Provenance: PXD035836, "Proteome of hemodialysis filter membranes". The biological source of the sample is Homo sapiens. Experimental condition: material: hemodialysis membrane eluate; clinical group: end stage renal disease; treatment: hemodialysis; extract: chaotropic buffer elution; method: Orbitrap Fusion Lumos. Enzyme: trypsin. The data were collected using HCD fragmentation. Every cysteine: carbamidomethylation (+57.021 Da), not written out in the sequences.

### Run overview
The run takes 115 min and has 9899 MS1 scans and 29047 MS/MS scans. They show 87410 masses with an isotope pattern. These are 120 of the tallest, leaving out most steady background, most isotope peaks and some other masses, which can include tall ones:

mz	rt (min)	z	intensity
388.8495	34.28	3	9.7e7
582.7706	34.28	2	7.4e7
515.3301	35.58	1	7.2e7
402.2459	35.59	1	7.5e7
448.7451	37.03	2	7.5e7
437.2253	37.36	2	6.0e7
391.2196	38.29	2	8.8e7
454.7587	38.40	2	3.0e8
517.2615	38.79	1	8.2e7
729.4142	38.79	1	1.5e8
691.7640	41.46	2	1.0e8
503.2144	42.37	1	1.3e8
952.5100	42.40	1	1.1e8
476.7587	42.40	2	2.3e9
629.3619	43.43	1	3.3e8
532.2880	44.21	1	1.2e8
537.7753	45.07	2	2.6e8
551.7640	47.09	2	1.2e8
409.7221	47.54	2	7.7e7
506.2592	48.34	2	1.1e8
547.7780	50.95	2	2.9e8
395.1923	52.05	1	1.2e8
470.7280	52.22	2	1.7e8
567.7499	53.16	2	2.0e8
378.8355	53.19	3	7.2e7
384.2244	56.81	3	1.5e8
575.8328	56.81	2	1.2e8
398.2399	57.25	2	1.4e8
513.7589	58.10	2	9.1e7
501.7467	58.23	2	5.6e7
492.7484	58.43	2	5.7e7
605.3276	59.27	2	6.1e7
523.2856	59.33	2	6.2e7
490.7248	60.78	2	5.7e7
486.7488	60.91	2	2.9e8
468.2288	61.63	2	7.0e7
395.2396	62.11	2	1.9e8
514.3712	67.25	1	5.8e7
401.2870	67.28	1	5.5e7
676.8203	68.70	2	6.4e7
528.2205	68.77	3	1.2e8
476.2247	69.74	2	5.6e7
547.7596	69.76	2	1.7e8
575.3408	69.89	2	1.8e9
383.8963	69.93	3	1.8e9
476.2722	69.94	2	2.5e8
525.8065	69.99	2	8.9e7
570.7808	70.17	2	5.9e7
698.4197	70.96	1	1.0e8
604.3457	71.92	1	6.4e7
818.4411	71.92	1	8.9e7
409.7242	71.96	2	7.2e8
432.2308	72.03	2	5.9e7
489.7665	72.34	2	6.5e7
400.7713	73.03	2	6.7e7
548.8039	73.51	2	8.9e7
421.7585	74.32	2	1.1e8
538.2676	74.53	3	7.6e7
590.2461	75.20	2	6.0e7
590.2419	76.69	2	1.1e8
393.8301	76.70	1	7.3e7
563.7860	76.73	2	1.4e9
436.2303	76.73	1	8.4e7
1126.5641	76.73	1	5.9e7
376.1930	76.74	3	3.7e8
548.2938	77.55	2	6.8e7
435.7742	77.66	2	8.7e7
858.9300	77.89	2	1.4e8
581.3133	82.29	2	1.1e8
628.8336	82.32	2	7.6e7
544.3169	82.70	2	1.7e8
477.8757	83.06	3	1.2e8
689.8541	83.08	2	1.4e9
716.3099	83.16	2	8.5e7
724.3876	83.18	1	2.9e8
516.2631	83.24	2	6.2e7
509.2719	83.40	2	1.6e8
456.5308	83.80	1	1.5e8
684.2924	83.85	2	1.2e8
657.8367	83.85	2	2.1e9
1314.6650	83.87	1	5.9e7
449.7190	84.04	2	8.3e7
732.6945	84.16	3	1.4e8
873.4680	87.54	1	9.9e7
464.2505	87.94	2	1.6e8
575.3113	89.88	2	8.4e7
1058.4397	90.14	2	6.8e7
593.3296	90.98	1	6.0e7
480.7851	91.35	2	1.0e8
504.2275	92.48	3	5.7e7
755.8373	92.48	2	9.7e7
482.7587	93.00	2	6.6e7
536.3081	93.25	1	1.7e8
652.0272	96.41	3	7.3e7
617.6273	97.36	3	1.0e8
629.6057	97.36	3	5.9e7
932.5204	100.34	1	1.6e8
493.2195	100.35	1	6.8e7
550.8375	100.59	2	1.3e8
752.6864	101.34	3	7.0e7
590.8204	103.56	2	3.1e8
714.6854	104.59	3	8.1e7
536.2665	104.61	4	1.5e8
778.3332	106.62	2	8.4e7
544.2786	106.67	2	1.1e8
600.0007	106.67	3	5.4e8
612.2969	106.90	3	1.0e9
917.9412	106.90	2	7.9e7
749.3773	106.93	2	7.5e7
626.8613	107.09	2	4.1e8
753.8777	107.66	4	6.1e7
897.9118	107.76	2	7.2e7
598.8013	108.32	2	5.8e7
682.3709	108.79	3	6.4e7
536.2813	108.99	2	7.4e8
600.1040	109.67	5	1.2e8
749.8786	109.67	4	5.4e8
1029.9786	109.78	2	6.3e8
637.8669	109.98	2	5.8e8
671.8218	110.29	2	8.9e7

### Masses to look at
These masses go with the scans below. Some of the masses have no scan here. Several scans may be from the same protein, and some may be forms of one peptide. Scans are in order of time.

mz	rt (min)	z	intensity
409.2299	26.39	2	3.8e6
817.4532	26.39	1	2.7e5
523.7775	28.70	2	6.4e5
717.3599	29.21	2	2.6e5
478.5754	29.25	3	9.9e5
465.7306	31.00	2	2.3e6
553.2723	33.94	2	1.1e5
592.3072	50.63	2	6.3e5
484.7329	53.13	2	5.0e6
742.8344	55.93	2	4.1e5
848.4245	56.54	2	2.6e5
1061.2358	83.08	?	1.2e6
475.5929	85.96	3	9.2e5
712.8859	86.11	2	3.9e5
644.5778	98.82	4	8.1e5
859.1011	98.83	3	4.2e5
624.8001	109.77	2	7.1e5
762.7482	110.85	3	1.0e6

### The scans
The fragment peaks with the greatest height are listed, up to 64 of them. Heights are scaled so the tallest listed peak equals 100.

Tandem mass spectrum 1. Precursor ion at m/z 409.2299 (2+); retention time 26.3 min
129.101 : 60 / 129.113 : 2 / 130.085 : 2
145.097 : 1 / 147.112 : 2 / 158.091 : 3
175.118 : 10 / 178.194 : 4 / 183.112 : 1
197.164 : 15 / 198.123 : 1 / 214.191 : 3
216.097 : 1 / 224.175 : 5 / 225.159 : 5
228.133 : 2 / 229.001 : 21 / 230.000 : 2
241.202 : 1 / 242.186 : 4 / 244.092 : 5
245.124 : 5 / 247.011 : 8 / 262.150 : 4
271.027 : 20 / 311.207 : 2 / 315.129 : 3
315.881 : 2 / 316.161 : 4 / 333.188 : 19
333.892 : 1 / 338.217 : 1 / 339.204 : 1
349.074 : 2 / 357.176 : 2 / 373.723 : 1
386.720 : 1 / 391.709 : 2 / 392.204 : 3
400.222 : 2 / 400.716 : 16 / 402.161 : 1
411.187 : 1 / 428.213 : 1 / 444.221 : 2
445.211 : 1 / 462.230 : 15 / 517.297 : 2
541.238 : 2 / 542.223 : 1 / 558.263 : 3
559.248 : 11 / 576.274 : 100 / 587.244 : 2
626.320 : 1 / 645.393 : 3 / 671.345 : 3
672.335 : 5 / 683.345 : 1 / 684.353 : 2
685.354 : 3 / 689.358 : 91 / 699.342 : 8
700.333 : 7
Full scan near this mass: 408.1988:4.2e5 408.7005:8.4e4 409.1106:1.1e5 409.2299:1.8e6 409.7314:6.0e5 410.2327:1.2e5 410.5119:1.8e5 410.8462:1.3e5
Sequences that fit:
1) KLNEASR: 99%
From: Spectrin alpha chain, erythrocytic 1 (SPTA1, P02549)
Ion assignments: 129.113 (imm(R)), 158.091 (y1-NH3), 175.118 (y1), 214.191 (a2), 216.097 (int. NE-CO), 224.175 (b2-H2O), 225.159 (b2-NH3), 228.133 (int. LN), 242.186 (b2), 244.092 (int. NE), 245.124 (y2-NH3), 262.150 (y2), 315.129 (int. NEA), 316.161 (y3-NH3), 333.188 (y3), 338.217 (b3-H2O), 339.204 (b3-NH3), 357.176 (int. LNE), 400.222 (p-H2O++), 400.716 (p-NH3++), 402.161 (int. NEAS), 428.213 (int. LNEA), 444.221 (y4-H2O), 462.230 (y4), 558.263 (y5-H2O), 559.248 (y5-NH3), 576.274 (y5), 626.320 (b6-NH3), 671.345 (y6-H2O), 672.335 (y6-NH3), 689.358 (y6)

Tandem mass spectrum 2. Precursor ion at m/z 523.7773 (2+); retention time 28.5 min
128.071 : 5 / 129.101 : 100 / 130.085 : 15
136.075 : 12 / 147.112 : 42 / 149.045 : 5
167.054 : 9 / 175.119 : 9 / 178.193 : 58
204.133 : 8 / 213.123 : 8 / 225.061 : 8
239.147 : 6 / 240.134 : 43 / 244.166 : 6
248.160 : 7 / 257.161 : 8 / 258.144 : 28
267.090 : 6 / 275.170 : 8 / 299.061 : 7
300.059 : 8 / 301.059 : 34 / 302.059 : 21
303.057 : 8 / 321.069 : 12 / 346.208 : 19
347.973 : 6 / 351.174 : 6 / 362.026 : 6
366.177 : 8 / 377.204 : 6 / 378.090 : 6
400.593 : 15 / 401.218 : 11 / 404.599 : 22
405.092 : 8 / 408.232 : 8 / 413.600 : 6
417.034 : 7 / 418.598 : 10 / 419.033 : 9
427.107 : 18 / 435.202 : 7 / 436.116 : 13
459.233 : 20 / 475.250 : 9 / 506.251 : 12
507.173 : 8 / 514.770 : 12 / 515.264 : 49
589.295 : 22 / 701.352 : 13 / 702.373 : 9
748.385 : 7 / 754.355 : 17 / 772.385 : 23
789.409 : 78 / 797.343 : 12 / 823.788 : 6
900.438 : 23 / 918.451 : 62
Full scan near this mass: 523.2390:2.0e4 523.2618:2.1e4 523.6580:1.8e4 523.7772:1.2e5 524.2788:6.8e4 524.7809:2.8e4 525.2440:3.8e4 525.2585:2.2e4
Sequences that fit:
1) KESLNEAQK: 99%
From: Spectrin alpha chain, erythrocytic 1 (SPTA1, P02549)
Ion assignments: 129.101 (y1-H2O), 130.085 (y1-NH3), 147.112 (y1), 240.134 (b2-H2O), 257.161 (y2-H2O), 258.144 (b2), 275.170 (y2), 346.208 (y3), 351.174 (b6++), 475.250 (y4), 514.770 (p-H2O++), 515.264 (p-NH3++), 589.295 (y5), 701.352 (b6), 702.373 (y6), 772.385 (b7), 789.409 (y7), 900.438 (b8), 918.451 (y8)

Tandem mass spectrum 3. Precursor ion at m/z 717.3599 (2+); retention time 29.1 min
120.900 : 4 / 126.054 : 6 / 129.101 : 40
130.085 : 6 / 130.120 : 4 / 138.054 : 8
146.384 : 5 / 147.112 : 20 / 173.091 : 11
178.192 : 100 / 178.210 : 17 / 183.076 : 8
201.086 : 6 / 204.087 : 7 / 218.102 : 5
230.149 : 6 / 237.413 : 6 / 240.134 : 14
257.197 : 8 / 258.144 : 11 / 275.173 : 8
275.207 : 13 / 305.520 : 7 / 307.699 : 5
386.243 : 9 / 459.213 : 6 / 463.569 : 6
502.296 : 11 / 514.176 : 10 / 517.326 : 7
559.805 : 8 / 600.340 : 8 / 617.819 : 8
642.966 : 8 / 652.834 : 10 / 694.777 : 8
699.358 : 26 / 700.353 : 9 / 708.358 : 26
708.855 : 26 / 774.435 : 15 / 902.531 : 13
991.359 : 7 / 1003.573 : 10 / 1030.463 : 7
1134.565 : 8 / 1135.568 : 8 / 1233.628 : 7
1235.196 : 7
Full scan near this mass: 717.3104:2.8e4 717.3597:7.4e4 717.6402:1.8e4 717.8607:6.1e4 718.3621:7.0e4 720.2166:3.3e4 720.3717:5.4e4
Sequences that fit:
1) EADDTKEQIEKK: 99%
From: Spectrin alpha chain, erythrocytic 1 (SPTA1, P02549)
Ion assignments: 129.101 (y1-H2O), 130.085 (y1-NH3), 147.112 (y1), 173.091 (a2), 183.076 (b2-H2O), 201.086 (b2), 257.197 (y2-H2O), 275.207 (y2), 386.243 (y3-H2O), 502.296 (y8++), 514.176 (b5-H2O), 517.326 (y4), 559.805 (y9++), 652.834 (y11++), 708.358 (p-H2O++), 708.855 (p-NH3++), 774.435 (y6), 902.531 (y7), 1003.573 (y8), 1030.463 (b9), 1233.628 (y10)

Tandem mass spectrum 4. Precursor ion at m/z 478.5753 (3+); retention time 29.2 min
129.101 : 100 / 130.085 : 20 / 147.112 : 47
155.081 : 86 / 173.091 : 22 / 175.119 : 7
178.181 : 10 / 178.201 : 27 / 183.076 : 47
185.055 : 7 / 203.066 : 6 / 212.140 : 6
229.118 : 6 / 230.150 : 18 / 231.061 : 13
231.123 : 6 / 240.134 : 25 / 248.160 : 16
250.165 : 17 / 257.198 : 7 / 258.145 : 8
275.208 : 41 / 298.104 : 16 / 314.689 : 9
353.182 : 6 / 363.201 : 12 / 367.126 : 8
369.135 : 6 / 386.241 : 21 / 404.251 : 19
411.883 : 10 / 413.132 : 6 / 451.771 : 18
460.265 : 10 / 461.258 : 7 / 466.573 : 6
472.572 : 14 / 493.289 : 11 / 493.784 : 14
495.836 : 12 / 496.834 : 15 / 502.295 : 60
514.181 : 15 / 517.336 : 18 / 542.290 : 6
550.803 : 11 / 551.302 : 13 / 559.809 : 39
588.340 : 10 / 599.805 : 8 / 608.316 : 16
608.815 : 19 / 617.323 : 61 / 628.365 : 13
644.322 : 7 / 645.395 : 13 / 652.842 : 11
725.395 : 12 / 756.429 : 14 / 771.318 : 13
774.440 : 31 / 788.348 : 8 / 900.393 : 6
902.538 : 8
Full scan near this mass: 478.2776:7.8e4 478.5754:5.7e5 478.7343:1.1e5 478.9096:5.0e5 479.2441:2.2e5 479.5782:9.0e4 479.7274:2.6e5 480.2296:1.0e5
The same neutral mass as scan 3, at another charge and at about the same time. Recurring here: scan 3's y1, y2, y4, y6, y7, y8++, y9++ and y11++.
Sequences that fit:
1) EADDTKEQIEKK: 99%
From: Spectrin alpha chain, erythrocytic 1 (SPTA1, P02549)
Ion assignments: 129.101 (y1-H2O), 130.085 (y1-NH3), 147.112 (y1), 173.091 (a2), 183.076 (b2-H2O), 203.066 (int. DD-CO), 212.140 (int. TK-H2O), 230.150 (int. TK), 231.061 (int. DD), 240.134 (int. KE-H2O), 250.165 (y4-H2O++), 257.198 (y2-H2O), 258.145 (int. KE), 275.208 (y2), 298.104 (b3-H2O), 314.689 (y5-NH3++), 386.241 (y3-H2O), 404.251 (y3), 411.883 (y10+++), 413.132 (b4-H2O), 451.771 (y7++), 472.572 (p-H2O+++), 493.289 (y8-H2O++), 493.784 (y8-NH3++), 502.295 (y8++), 514.181 (b5-H2O), 517.336 (y4), 550.803 (y9-H2O++), 551.302 (y9-H2O++ 13C), 559.809 (y9++), 608.316 (y10-H2O++), 608.815 (y10-NH3++), 617.323 (y10++), 628.365 (y5-NH3), 644.322 (y11-NH3++), 645.395 (y5), 652.842 (y11++), 756.429 (y6-H2O), 771.318 (b7-H2O), 774.440 (y6), 902.538 (y7)

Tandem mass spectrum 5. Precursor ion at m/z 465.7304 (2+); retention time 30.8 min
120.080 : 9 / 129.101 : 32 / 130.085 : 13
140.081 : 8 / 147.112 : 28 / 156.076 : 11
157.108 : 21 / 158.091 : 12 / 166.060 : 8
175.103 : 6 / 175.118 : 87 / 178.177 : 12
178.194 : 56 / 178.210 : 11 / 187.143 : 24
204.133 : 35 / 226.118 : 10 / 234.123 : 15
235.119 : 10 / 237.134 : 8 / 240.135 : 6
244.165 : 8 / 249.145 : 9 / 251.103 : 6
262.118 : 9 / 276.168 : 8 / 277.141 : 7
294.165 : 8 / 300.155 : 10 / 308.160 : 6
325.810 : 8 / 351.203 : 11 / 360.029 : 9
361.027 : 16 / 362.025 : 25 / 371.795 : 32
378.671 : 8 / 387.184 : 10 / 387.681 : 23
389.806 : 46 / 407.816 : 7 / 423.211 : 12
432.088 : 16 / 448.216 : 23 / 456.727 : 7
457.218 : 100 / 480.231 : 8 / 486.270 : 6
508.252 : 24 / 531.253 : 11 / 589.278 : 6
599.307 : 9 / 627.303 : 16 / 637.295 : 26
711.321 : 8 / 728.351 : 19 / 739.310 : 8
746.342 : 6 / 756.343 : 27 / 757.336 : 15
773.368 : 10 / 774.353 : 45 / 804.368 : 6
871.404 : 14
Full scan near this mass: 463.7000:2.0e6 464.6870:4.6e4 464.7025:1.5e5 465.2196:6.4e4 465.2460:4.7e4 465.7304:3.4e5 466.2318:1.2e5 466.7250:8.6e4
Sequences that fit:
1) RHEGFER: 99%
From: Spectrin alpha chain, erythrocytic 1 (SPTA1, P02549)
Ion assignments: 120.080 (imm(F)), 157.108 (y1-H2O), 158.091 (y1-NH3), 175.118 (y1), 277.141 (b2-NH3), 294.165 (b2), 378.671 (b6++), 387.681 (y6++), 423.211 (b3), 456.727 (p-H2O++), 457.218 (p-NH3++), 480.231 (b4), 508.252 (y4), 599.307 (a5), 627.303 (b5), 637.295 (y5), 728.351 (a6), 739.310 (b6-NH3), 756.343 (b6), 774.353 (y6)

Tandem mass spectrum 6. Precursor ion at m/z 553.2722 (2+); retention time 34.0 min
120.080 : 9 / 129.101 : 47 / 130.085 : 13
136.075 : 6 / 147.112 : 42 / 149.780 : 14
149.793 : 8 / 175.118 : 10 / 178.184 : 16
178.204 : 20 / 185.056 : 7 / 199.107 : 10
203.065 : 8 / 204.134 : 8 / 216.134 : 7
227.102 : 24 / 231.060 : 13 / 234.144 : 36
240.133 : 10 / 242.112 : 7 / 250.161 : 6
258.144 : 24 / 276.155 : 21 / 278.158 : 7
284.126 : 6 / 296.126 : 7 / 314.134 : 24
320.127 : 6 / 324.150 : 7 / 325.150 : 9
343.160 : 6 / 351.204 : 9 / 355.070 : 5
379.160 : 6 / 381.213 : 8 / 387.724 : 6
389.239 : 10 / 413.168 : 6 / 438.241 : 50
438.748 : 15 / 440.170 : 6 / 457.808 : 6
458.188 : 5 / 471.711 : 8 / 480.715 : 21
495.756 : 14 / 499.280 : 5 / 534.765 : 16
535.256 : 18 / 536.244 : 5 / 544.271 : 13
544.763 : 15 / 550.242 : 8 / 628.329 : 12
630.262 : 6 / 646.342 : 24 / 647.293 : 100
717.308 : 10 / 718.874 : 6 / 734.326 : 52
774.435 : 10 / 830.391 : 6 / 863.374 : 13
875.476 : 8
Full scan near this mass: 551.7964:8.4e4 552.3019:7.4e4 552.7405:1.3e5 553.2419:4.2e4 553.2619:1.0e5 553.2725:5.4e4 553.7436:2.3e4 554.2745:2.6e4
Sequences that fit:
1) DDTKEQIEK: 99%
From: Spectrin alpha chain, erythrocytic 1 (SPTA1, P02549)
Ion assignments: 129.101 (y1-H2O), 130.085 (y1-NH3), 147.112 (y1), 203.065 (a2), 231.060 (b2), 258.144 (y2-H2O), 276.155 (y2), 387.724 (y6++), 389.239 (y3), 438.241 (y7++), 471.711 (b8-NH3++), 495.756 (y8++), 499.280 (y4-H2O), 544.271 (p-H2O++), 544.763 (p-NH3++), 628.329 (y5-H2O), 646.342 (y5), 717.308 (b6), 774.435 (y6), 830.391 (b7), 875.476 (y7)

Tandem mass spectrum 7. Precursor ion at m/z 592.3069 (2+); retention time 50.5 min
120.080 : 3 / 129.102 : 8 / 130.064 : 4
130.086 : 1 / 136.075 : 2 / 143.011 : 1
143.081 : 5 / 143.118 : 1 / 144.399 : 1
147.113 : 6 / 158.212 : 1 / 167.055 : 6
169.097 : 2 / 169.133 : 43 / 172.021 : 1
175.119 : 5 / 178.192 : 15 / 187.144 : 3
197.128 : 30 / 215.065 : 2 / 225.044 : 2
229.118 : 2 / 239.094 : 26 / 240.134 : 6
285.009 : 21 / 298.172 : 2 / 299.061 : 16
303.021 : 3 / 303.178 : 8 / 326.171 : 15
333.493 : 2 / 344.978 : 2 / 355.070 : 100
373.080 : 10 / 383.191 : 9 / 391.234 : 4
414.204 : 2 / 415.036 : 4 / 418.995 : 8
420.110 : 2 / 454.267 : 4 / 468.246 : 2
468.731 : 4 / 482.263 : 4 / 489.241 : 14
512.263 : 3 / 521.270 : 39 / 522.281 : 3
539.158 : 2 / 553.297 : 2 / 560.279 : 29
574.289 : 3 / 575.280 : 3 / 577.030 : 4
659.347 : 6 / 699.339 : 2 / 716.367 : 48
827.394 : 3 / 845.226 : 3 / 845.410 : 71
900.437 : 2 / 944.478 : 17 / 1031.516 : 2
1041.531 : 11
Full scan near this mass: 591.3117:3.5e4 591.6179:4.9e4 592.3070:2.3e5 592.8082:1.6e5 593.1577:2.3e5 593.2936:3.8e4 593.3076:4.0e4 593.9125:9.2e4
Sequences that fit:
1) AAPVEGVAGEQR: 99%
From: Spectrin alpha chain, erythrocytic 1 (SPTA1, P02549)
Ion assignments: 143.081 (b2), 169.097 (int. AP), 169.133 (int. PV-CO), 175.119 (y1), 197.128 (int. PV), 229.118 (int. VE), 240.134 (b3), 303.178 (y2), 326.171 (int. PVE), 383.191 (int. PVEG), 414.204 (y3-H2O), 468.246 (b5), 482.263 (int. PVEGV), 489.241 (y4), 512.263 (y10-H2O++), 521.270 (y10++), 553.297 (int. PVEGVA), 560.279 (y5), 659.347 (y6), 699.339 (y7-NH3), 716.367 (y7), 827.394 (y8-H2O), 845.410 (y8), 944.478 (y9), 1041.531 (y10)

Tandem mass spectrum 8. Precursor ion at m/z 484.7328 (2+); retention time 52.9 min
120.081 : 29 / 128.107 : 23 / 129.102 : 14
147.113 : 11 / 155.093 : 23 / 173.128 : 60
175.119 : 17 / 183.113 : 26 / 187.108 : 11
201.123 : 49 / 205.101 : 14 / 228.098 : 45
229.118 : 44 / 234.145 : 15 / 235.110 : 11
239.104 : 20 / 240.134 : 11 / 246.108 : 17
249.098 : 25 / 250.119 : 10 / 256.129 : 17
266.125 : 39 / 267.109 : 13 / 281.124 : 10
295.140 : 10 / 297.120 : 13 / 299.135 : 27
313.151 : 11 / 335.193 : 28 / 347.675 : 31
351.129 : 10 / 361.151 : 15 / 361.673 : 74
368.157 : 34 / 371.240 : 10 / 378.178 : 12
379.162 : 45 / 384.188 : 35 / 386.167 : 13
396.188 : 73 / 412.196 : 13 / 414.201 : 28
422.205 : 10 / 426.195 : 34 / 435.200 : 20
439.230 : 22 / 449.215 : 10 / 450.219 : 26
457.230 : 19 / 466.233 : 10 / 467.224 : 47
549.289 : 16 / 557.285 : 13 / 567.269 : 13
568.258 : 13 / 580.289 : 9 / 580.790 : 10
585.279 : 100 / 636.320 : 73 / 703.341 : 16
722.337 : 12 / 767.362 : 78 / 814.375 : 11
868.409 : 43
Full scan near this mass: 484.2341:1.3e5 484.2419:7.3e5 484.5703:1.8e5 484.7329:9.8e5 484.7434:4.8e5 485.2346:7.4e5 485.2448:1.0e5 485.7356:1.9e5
Sequences that fit:
1) HQTFAHEV: 90%
From: Spectrin alpha chain, erythrocytic 1 (SPTA1, P02549)
Ion assignments: 120.081 (imm(F)), 229.118 (y2-H2O), 249.098 (b2-NH3), 266.125 (b2), 361.673 (b6++), 384.188 (y3), 426.195 (b7++), 557.285 (a5), 567.269 (b5-H2O), 568.258 (b5-NH3), 585.279 (b5), 703.341 (y6), 722.337 (b6), 814.375 (y7-NH3)

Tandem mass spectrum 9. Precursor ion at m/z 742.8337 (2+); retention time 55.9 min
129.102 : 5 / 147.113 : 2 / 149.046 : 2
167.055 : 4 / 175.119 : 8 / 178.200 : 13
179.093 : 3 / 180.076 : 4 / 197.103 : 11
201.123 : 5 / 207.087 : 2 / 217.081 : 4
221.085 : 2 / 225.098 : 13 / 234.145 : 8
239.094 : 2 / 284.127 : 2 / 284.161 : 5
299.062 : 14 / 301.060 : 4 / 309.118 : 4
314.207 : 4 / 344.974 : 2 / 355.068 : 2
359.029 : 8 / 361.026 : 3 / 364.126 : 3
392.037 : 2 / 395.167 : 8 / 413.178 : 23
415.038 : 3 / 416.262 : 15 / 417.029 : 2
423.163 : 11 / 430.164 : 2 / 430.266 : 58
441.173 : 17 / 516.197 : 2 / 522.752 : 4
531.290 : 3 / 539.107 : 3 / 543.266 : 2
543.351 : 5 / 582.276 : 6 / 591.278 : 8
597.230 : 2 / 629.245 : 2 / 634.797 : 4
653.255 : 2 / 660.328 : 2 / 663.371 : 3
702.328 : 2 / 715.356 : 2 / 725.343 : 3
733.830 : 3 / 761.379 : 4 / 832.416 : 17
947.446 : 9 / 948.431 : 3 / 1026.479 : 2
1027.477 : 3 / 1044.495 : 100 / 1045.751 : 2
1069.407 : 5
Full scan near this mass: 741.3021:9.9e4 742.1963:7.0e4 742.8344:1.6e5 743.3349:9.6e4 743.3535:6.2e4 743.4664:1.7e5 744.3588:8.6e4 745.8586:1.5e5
Sequences that fit:
1) SESHPDATEDLQR: 99%
From: Spectrin alpha chain, erythrocytic 1 (SPTA1, P02549)
Ion assignments: 175.119 (y1), 197.103 (int. SH-CO), 207.087 (int. SH-H2O), 217.081 (b2), 225.098 (int. SH), 413.178 (a4), 416.262 (y3), 423.163 (b4-H2O), 441.173 (b4), 522.752 (y9++), 531.290 (y4), 582.276 (y10-H2O++), 591.278 (y10++), 629.245 (int. PDATED), 634.797 (y11++), 653.255 (b6), 660.328 (y5), 733.830 (p-H2O++), 761.379 (y6), 832.416 (y7), 947.446 (y8), 1026.479 (y9-H2O), 1027.477 (y9-NH3), 1044.495 (y9), 1069.407 (b10)

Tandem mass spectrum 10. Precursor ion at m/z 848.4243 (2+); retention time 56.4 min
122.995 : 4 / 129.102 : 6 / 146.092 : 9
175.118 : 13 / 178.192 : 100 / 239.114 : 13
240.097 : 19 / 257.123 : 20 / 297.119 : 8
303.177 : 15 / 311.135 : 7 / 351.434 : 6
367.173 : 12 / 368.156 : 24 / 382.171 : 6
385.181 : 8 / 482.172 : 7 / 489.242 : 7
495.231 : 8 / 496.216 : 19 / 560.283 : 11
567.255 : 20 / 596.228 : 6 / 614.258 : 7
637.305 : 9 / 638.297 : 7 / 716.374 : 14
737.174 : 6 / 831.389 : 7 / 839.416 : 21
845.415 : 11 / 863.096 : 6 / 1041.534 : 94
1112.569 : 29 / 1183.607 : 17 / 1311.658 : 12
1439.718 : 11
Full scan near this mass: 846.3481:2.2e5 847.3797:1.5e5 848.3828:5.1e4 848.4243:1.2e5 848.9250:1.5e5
Relative to scan 7, the neutral mass is about 512.23 Da heavier. Shared peaks include that scan's y1, y2, y4, y5, y7, y8 and y10.
Sequences that fit:
1) QQQQAAPVEGVAGEQR: 99%
From: Spectrin alpha chain, erythrocytic 1 (SPTA1, P02549)
Ion assignments: 175.118 (y1), 239.114 (b2-H2O), 240.097 (b2-NH3), 257.123 (b2), 303.177 (y2), 367.173 (b3-H2O), 368.156 (b3-NH3), 385.181 (b3), 489.242 (y4), 495.231 (b4-H2O), 496.216 (b4-NH3), 560.283 (y5), 567.255 (b5-NH3), 637.305 (b6-H2O), 638.297 (b6-NH3), 716.374 (y7), 839.416 (p-H2O++), 845.415 (y8), 1041.534 (y10), 1112.569 (y11), 1183.607 (y12), 1311.658 (y13), 1439.718 (y14)

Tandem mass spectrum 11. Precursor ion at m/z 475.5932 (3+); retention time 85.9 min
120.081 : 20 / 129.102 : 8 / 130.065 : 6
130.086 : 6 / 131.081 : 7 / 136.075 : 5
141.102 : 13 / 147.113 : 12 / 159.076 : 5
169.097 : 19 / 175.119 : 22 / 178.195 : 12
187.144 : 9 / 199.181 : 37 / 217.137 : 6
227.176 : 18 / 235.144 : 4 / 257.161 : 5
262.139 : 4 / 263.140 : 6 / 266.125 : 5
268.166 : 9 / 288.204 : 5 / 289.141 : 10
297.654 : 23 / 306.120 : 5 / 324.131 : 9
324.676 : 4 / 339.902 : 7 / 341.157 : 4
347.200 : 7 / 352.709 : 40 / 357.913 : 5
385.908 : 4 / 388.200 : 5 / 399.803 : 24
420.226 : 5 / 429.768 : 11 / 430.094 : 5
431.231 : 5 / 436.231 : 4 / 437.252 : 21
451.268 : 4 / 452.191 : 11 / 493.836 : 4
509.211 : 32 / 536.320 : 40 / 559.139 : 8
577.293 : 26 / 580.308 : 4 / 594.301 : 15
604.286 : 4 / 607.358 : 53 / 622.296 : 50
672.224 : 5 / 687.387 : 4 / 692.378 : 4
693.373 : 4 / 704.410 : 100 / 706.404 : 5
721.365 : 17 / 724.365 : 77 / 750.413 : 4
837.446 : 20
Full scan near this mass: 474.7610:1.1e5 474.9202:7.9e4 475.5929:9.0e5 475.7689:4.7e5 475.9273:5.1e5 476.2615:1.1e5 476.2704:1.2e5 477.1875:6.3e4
Sequences that fit:
1) ADHQGIVPAVYVR: 99%
From: Spectrin alpha chain, erythrocytic 1 (SPTA1, P02549)
Ion assignments: 136.075 (imm(Y)), 141.102 (int. PA-CO), 159.076 (a2), 169.097 (int. PA), 175.119 (y1), 235.144 (int. VY-CO), 257.161 (y2-NH3), 263.140 (int. VY), 266.125 (int. HQ), 268.166 (int. VPA), 306.120 (b3-H2O), 324.131 (b3), 352.709 (y6++), 420.226 (y3-NH3), 431.231 (int. PAVY), 436.231 (int. HQGI), 437.252 (y3), 452.191 (b4), 509.211 (b5), 536.320 (y4), 594.301 (a6), 604.286 (b6-H2O), 607.358 (y5), 622.296 (b6), 687.387 (y6-NH3), 693.373 (a7), 704.410 (y6), 721.365 (b7)

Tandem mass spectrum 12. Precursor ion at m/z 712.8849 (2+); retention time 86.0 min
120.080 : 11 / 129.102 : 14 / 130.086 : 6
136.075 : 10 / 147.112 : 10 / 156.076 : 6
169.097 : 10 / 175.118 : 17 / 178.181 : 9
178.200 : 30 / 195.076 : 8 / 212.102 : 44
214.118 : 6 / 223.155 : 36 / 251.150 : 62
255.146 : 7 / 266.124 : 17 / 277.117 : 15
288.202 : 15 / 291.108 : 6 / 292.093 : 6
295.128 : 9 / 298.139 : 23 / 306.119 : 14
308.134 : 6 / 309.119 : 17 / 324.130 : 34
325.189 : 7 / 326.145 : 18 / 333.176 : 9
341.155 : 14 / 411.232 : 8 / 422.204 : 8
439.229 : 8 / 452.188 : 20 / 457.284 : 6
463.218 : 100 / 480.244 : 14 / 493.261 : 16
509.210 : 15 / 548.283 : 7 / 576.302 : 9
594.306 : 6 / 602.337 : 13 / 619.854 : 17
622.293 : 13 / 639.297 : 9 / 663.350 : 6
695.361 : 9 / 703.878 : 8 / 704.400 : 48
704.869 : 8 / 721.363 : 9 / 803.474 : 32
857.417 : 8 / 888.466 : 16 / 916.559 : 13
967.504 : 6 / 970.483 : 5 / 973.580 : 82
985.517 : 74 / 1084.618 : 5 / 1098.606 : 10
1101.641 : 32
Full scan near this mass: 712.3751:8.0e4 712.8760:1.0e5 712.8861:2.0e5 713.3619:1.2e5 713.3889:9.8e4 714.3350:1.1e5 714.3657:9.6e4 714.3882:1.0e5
The same neutral mass as scan 11, at another charge and at about the same time. Shared peaks include scan 11's b3, b4, b5, b6, b7 and y1.
Sequences that fit:
1) ADHQGIVPAVYVR: 99%
From: Spectrin alpha chain, erythrocytic 1 (SPTA1, P02549)
Ion assignments: 136.075 (imm(Y)), 175.118 (y1), 306.119 (b3-H2O), 324.130 (b3), 452.188 (b4), 509.210 (b5), 619.854 (y11++), 622.293 (b6), 703.878 (p-H2O++), 721.363 (b7), 803.474 (y7), 916.559 (y8), 973.580 (y9), 1084.618 (y10-NH3), 1101.641 (y10)

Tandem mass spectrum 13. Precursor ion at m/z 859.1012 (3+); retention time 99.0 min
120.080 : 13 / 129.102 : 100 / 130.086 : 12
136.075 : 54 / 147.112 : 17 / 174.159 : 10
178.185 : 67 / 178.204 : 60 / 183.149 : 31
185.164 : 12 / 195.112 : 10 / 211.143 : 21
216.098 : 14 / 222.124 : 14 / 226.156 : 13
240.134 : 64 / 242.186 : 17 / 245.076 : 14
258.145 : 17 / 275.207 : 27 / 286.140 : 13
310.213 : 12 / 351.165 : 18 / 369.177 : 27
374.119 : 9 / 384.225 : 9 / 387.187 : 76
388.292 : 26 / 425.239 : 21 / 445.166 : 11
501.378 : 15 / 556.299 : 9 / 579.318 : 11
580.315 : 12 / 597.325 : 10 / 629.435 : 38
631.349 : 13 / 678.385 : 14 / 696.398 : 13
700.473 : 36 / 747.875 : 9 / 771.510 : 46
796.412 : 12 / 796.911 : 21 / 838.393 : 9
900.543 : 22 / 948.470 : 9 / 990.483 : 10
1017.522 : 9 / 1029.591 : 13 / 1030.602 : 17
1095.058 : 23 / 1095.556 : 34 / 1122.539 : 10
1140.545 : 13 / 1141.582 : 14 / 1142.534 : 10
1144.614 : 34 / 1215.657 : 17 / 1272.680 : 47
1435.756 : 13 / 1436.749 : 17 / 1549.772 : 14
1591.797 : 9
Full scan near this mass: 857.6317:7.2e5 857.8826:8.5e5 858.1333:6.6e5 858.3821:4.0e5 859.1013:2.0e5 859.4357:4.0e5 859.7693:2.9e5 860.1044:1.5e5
Sequences that fit:
1) EKEPIVDNTNYGADEEAAGALLKK: 99%
From: Spectrin alpha chain, erythrocytic 1 (SPTA1, P02549)
Ion assignments: 129.102 (y1-H2O), 130.086 (y1-NH3), 136.075 (imm(Y)), 147.112 (y1), 183.149 (int. PI-CO), 211.143 (int. PI), 216.098 (int. NT), 240.134 (b2-H2O), 242.186 (int. LK), 245.076 (int. DE), 258.145 (b2), 275.207 (y2), 310.213 (int. PIV), 369.177 (b3-H2O), 374.119 (int. DEE), 387.187 (b3), 388.292 (y3), 425.239 (int. PIVD), 445.166 (int. DNTN), 501.378 (y4), 579.318 (b5-H2O), 597.325 (b5), 629.435 (y6), 678.385 (b6-H2O), 696.398 (b6), 700.473 (y7), 771.510 (y8), 900.543 (y9), 1029.591 (y10), 1030.602 (y10 13C), 1095.058 (y21++), 1095.556 (y21++ 13C), 1122.539 (b10-H2O), 1140.545 (b10), 1142.534 (b22-NH3++), 1144.614 (y11), 1215.657 (y12), 1272.680 (y13), 1435.756 (y14), 1436.749 (y14 13C), 1549.772 (y15)

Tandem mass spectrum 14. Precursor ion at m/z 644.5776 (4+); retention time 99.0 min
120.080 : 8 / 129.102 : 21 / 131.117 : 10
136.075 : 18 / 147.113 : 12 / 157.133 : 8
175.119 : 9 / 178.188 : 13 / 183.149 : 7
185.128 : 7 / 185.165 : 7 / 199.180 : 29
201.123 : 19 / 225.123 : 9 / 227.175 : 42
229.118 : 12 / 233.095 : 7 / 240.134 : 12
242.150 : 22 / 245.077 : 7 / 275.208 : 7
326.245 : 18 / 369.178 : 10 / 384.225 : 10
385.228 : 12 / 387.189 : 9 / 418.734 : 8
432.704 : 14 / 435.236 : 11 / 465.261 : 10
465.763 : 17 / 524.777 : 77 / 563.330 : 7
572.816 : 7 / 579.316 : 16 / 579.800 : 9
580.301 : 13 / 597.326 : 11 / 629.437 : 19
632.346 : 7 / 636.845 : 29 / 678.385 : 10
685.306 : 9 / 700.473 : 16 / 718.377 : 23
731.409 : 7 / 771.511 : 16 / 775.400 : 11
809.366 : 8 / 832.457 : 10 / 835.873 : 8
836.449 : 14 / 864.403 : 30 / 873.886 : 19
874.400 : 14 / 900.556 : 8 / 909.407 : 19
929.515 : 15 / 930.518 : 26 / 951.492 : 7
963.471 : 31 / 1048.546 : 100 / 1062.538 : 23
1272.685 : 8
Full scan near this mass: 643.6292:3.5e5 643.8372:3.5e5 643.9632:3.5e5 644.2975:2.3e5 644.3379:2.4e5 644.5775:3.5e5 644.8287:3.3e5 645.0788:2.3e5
Same neutral mass as scan 13, at another charge and at about the same time. Recurring here: scan 13's b5, y1, y2, y6, y7, y8, y9 and y13.
Sequences that fit:
1) EKEPIVDNTNYGADEEAAGALLKK: 99%
From: Spectrin alpha chain, erythrocytic 1 (SPTA1, P02549)
Ion assignments: 129.102 (y1-H2O), 136.075 (imm(Y)), 147.113 (y1), 240.134 (b2-H2O), 242.150 (int. GAL), 275.208 (y2), 369.178 (b3-H2O), 387.189 (b3), 572.816 (y11++), 579.316 (b5-H2O), 580.301 (b5-NH3), 597.326 (b5), 629.437 (y6), 636.845 (y13++), 678.385 (b6-H2O), 700.473 (y7), 718.377 (y14++), 771.511 (y8), 775.400 (y15++), 900.556 (y9), 1272.685 (y13)

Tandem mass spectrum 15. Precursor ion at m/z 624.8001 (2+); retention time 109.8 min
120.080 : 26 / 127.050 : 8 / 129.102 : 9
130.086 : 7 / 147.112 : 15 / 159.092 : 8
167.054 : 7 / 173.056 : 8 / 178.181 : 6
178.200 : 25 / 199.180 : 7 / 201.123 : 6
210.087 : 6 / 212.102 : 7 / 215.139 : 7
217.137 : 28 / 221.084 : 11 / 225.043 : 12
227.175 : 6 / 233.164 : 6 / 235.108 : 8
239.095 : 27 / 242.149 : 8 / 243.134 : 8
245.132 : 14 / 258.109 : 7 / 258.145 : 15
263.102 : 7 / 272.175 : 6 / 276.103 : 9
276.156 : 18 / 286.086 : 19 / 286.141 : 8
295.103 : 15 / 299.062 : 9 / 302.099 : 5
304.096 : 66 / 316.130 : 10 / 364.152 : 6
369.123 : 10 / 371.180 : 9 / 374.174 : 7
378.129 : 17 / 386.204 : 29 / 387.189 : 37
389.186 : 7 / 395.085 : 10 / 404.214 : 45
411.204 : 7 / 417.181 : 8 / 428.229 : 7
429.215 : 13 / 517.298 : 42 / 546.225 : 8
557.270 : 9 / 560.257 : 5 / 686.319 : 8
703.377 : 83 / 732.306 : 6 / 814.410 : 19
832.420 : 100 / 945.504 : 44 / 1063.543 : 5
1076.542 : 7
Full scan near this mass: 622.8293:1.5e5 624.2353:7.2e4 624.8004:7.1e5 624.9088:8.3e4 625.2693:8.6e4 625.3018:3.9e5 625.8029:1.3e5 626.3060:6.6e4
Sequences that fit:
1) GDMLEWIQEK: 99%
From: Spectrin alpha chain, erythrocytic 1 (SPTA1, P02549)
Ion assignments: 129.102 (y1-H2O), 130.086 (y1-NH3), 147.112 (y1), 159.092 (imm(W)), 173.056 (b2), 215.139 (int. LE-CO), 217.137 (int. ML-CO), 242.149 (int. IQ), 243.134 (int. LE), 245.132 (int. ML), 258.109 (int. QE), 258.145 (y2-H2O), 276.103 (a3), 276.156 (y2), 286.086 (b3-H2O), 304.096 (b3), 316.130 (int. EW), 374.174 (int. MLE), 386.204 (y3-H2O), 387.189 (y3-NH3), 389.186 (a4), 404.214 (y3), 411.204 (int. LEW-H2O), 417.181 (b4), 428.229 (int. WIQ), 429.215 (int. LEW), 517.298 (y4), 546.225 (b5), 557.270 (int. EWIQ), 560.257 (int. MLEW), 703.377 (y5), 732.306 (b6), 814.410 (y6-H2O), 832.420 (y6), 945.504 (y7), 1076.542 (y8)

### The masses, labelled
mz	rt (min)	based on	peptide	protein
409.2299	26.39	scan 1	KLNEASR	SPTA1
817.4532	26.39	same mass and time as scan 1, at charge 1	KLNEASR	SPTA1
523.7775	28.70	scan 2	KESLNEAQK	SPTA1
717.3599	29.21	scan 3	EADDTKEQIEKK	SPTA1
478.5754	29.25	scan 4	EADDTKEQIEKK	SPTA1
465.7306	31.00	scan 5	RHEGFER	SPTA1
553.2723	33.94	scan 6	DDTKEQIEK	SPTA1
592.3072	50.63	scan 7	AAPVEGVAGEQR	SPTA1
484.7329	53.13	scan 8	HQTFAHEV	SPTA1
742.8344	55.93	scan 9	SESHPDATEDLQR	SPTA1
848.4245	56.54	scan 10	QQQQAAPVEGVAGEQR	SPTA1
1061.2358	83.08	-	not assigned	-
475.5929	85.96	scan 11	ADHQGIVPAVYVR	SPTA1
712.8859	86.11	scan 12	ADHQGIVPAVYVR	SPTA1
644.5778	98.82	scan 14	EKEPIVDNTNYGADEEAAGALLKK	SPTA1
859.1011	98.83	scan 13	EKEPIVDNTNYGADEEAAGALLKK	SPTA1
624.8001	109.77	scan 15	GDMLEWIQEK	SPTA1
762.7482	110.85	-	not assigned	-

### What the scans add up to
- Scans 1, 2, 3, 4, 5, 6, 7, 8, 9, 10, 11, 12, 13, 14 and 15: 12 peptides of Spectrin alpha chain, erythrocytic 1 (SPTA1, P02549). These scans cover residues 917-940, 966-981, 1020-1032, 1092-1101, 1191-1202, 1224-1230, 1250-1262, 1282-1290, 1541-1548 and 1602-1608 of its 2419 residues.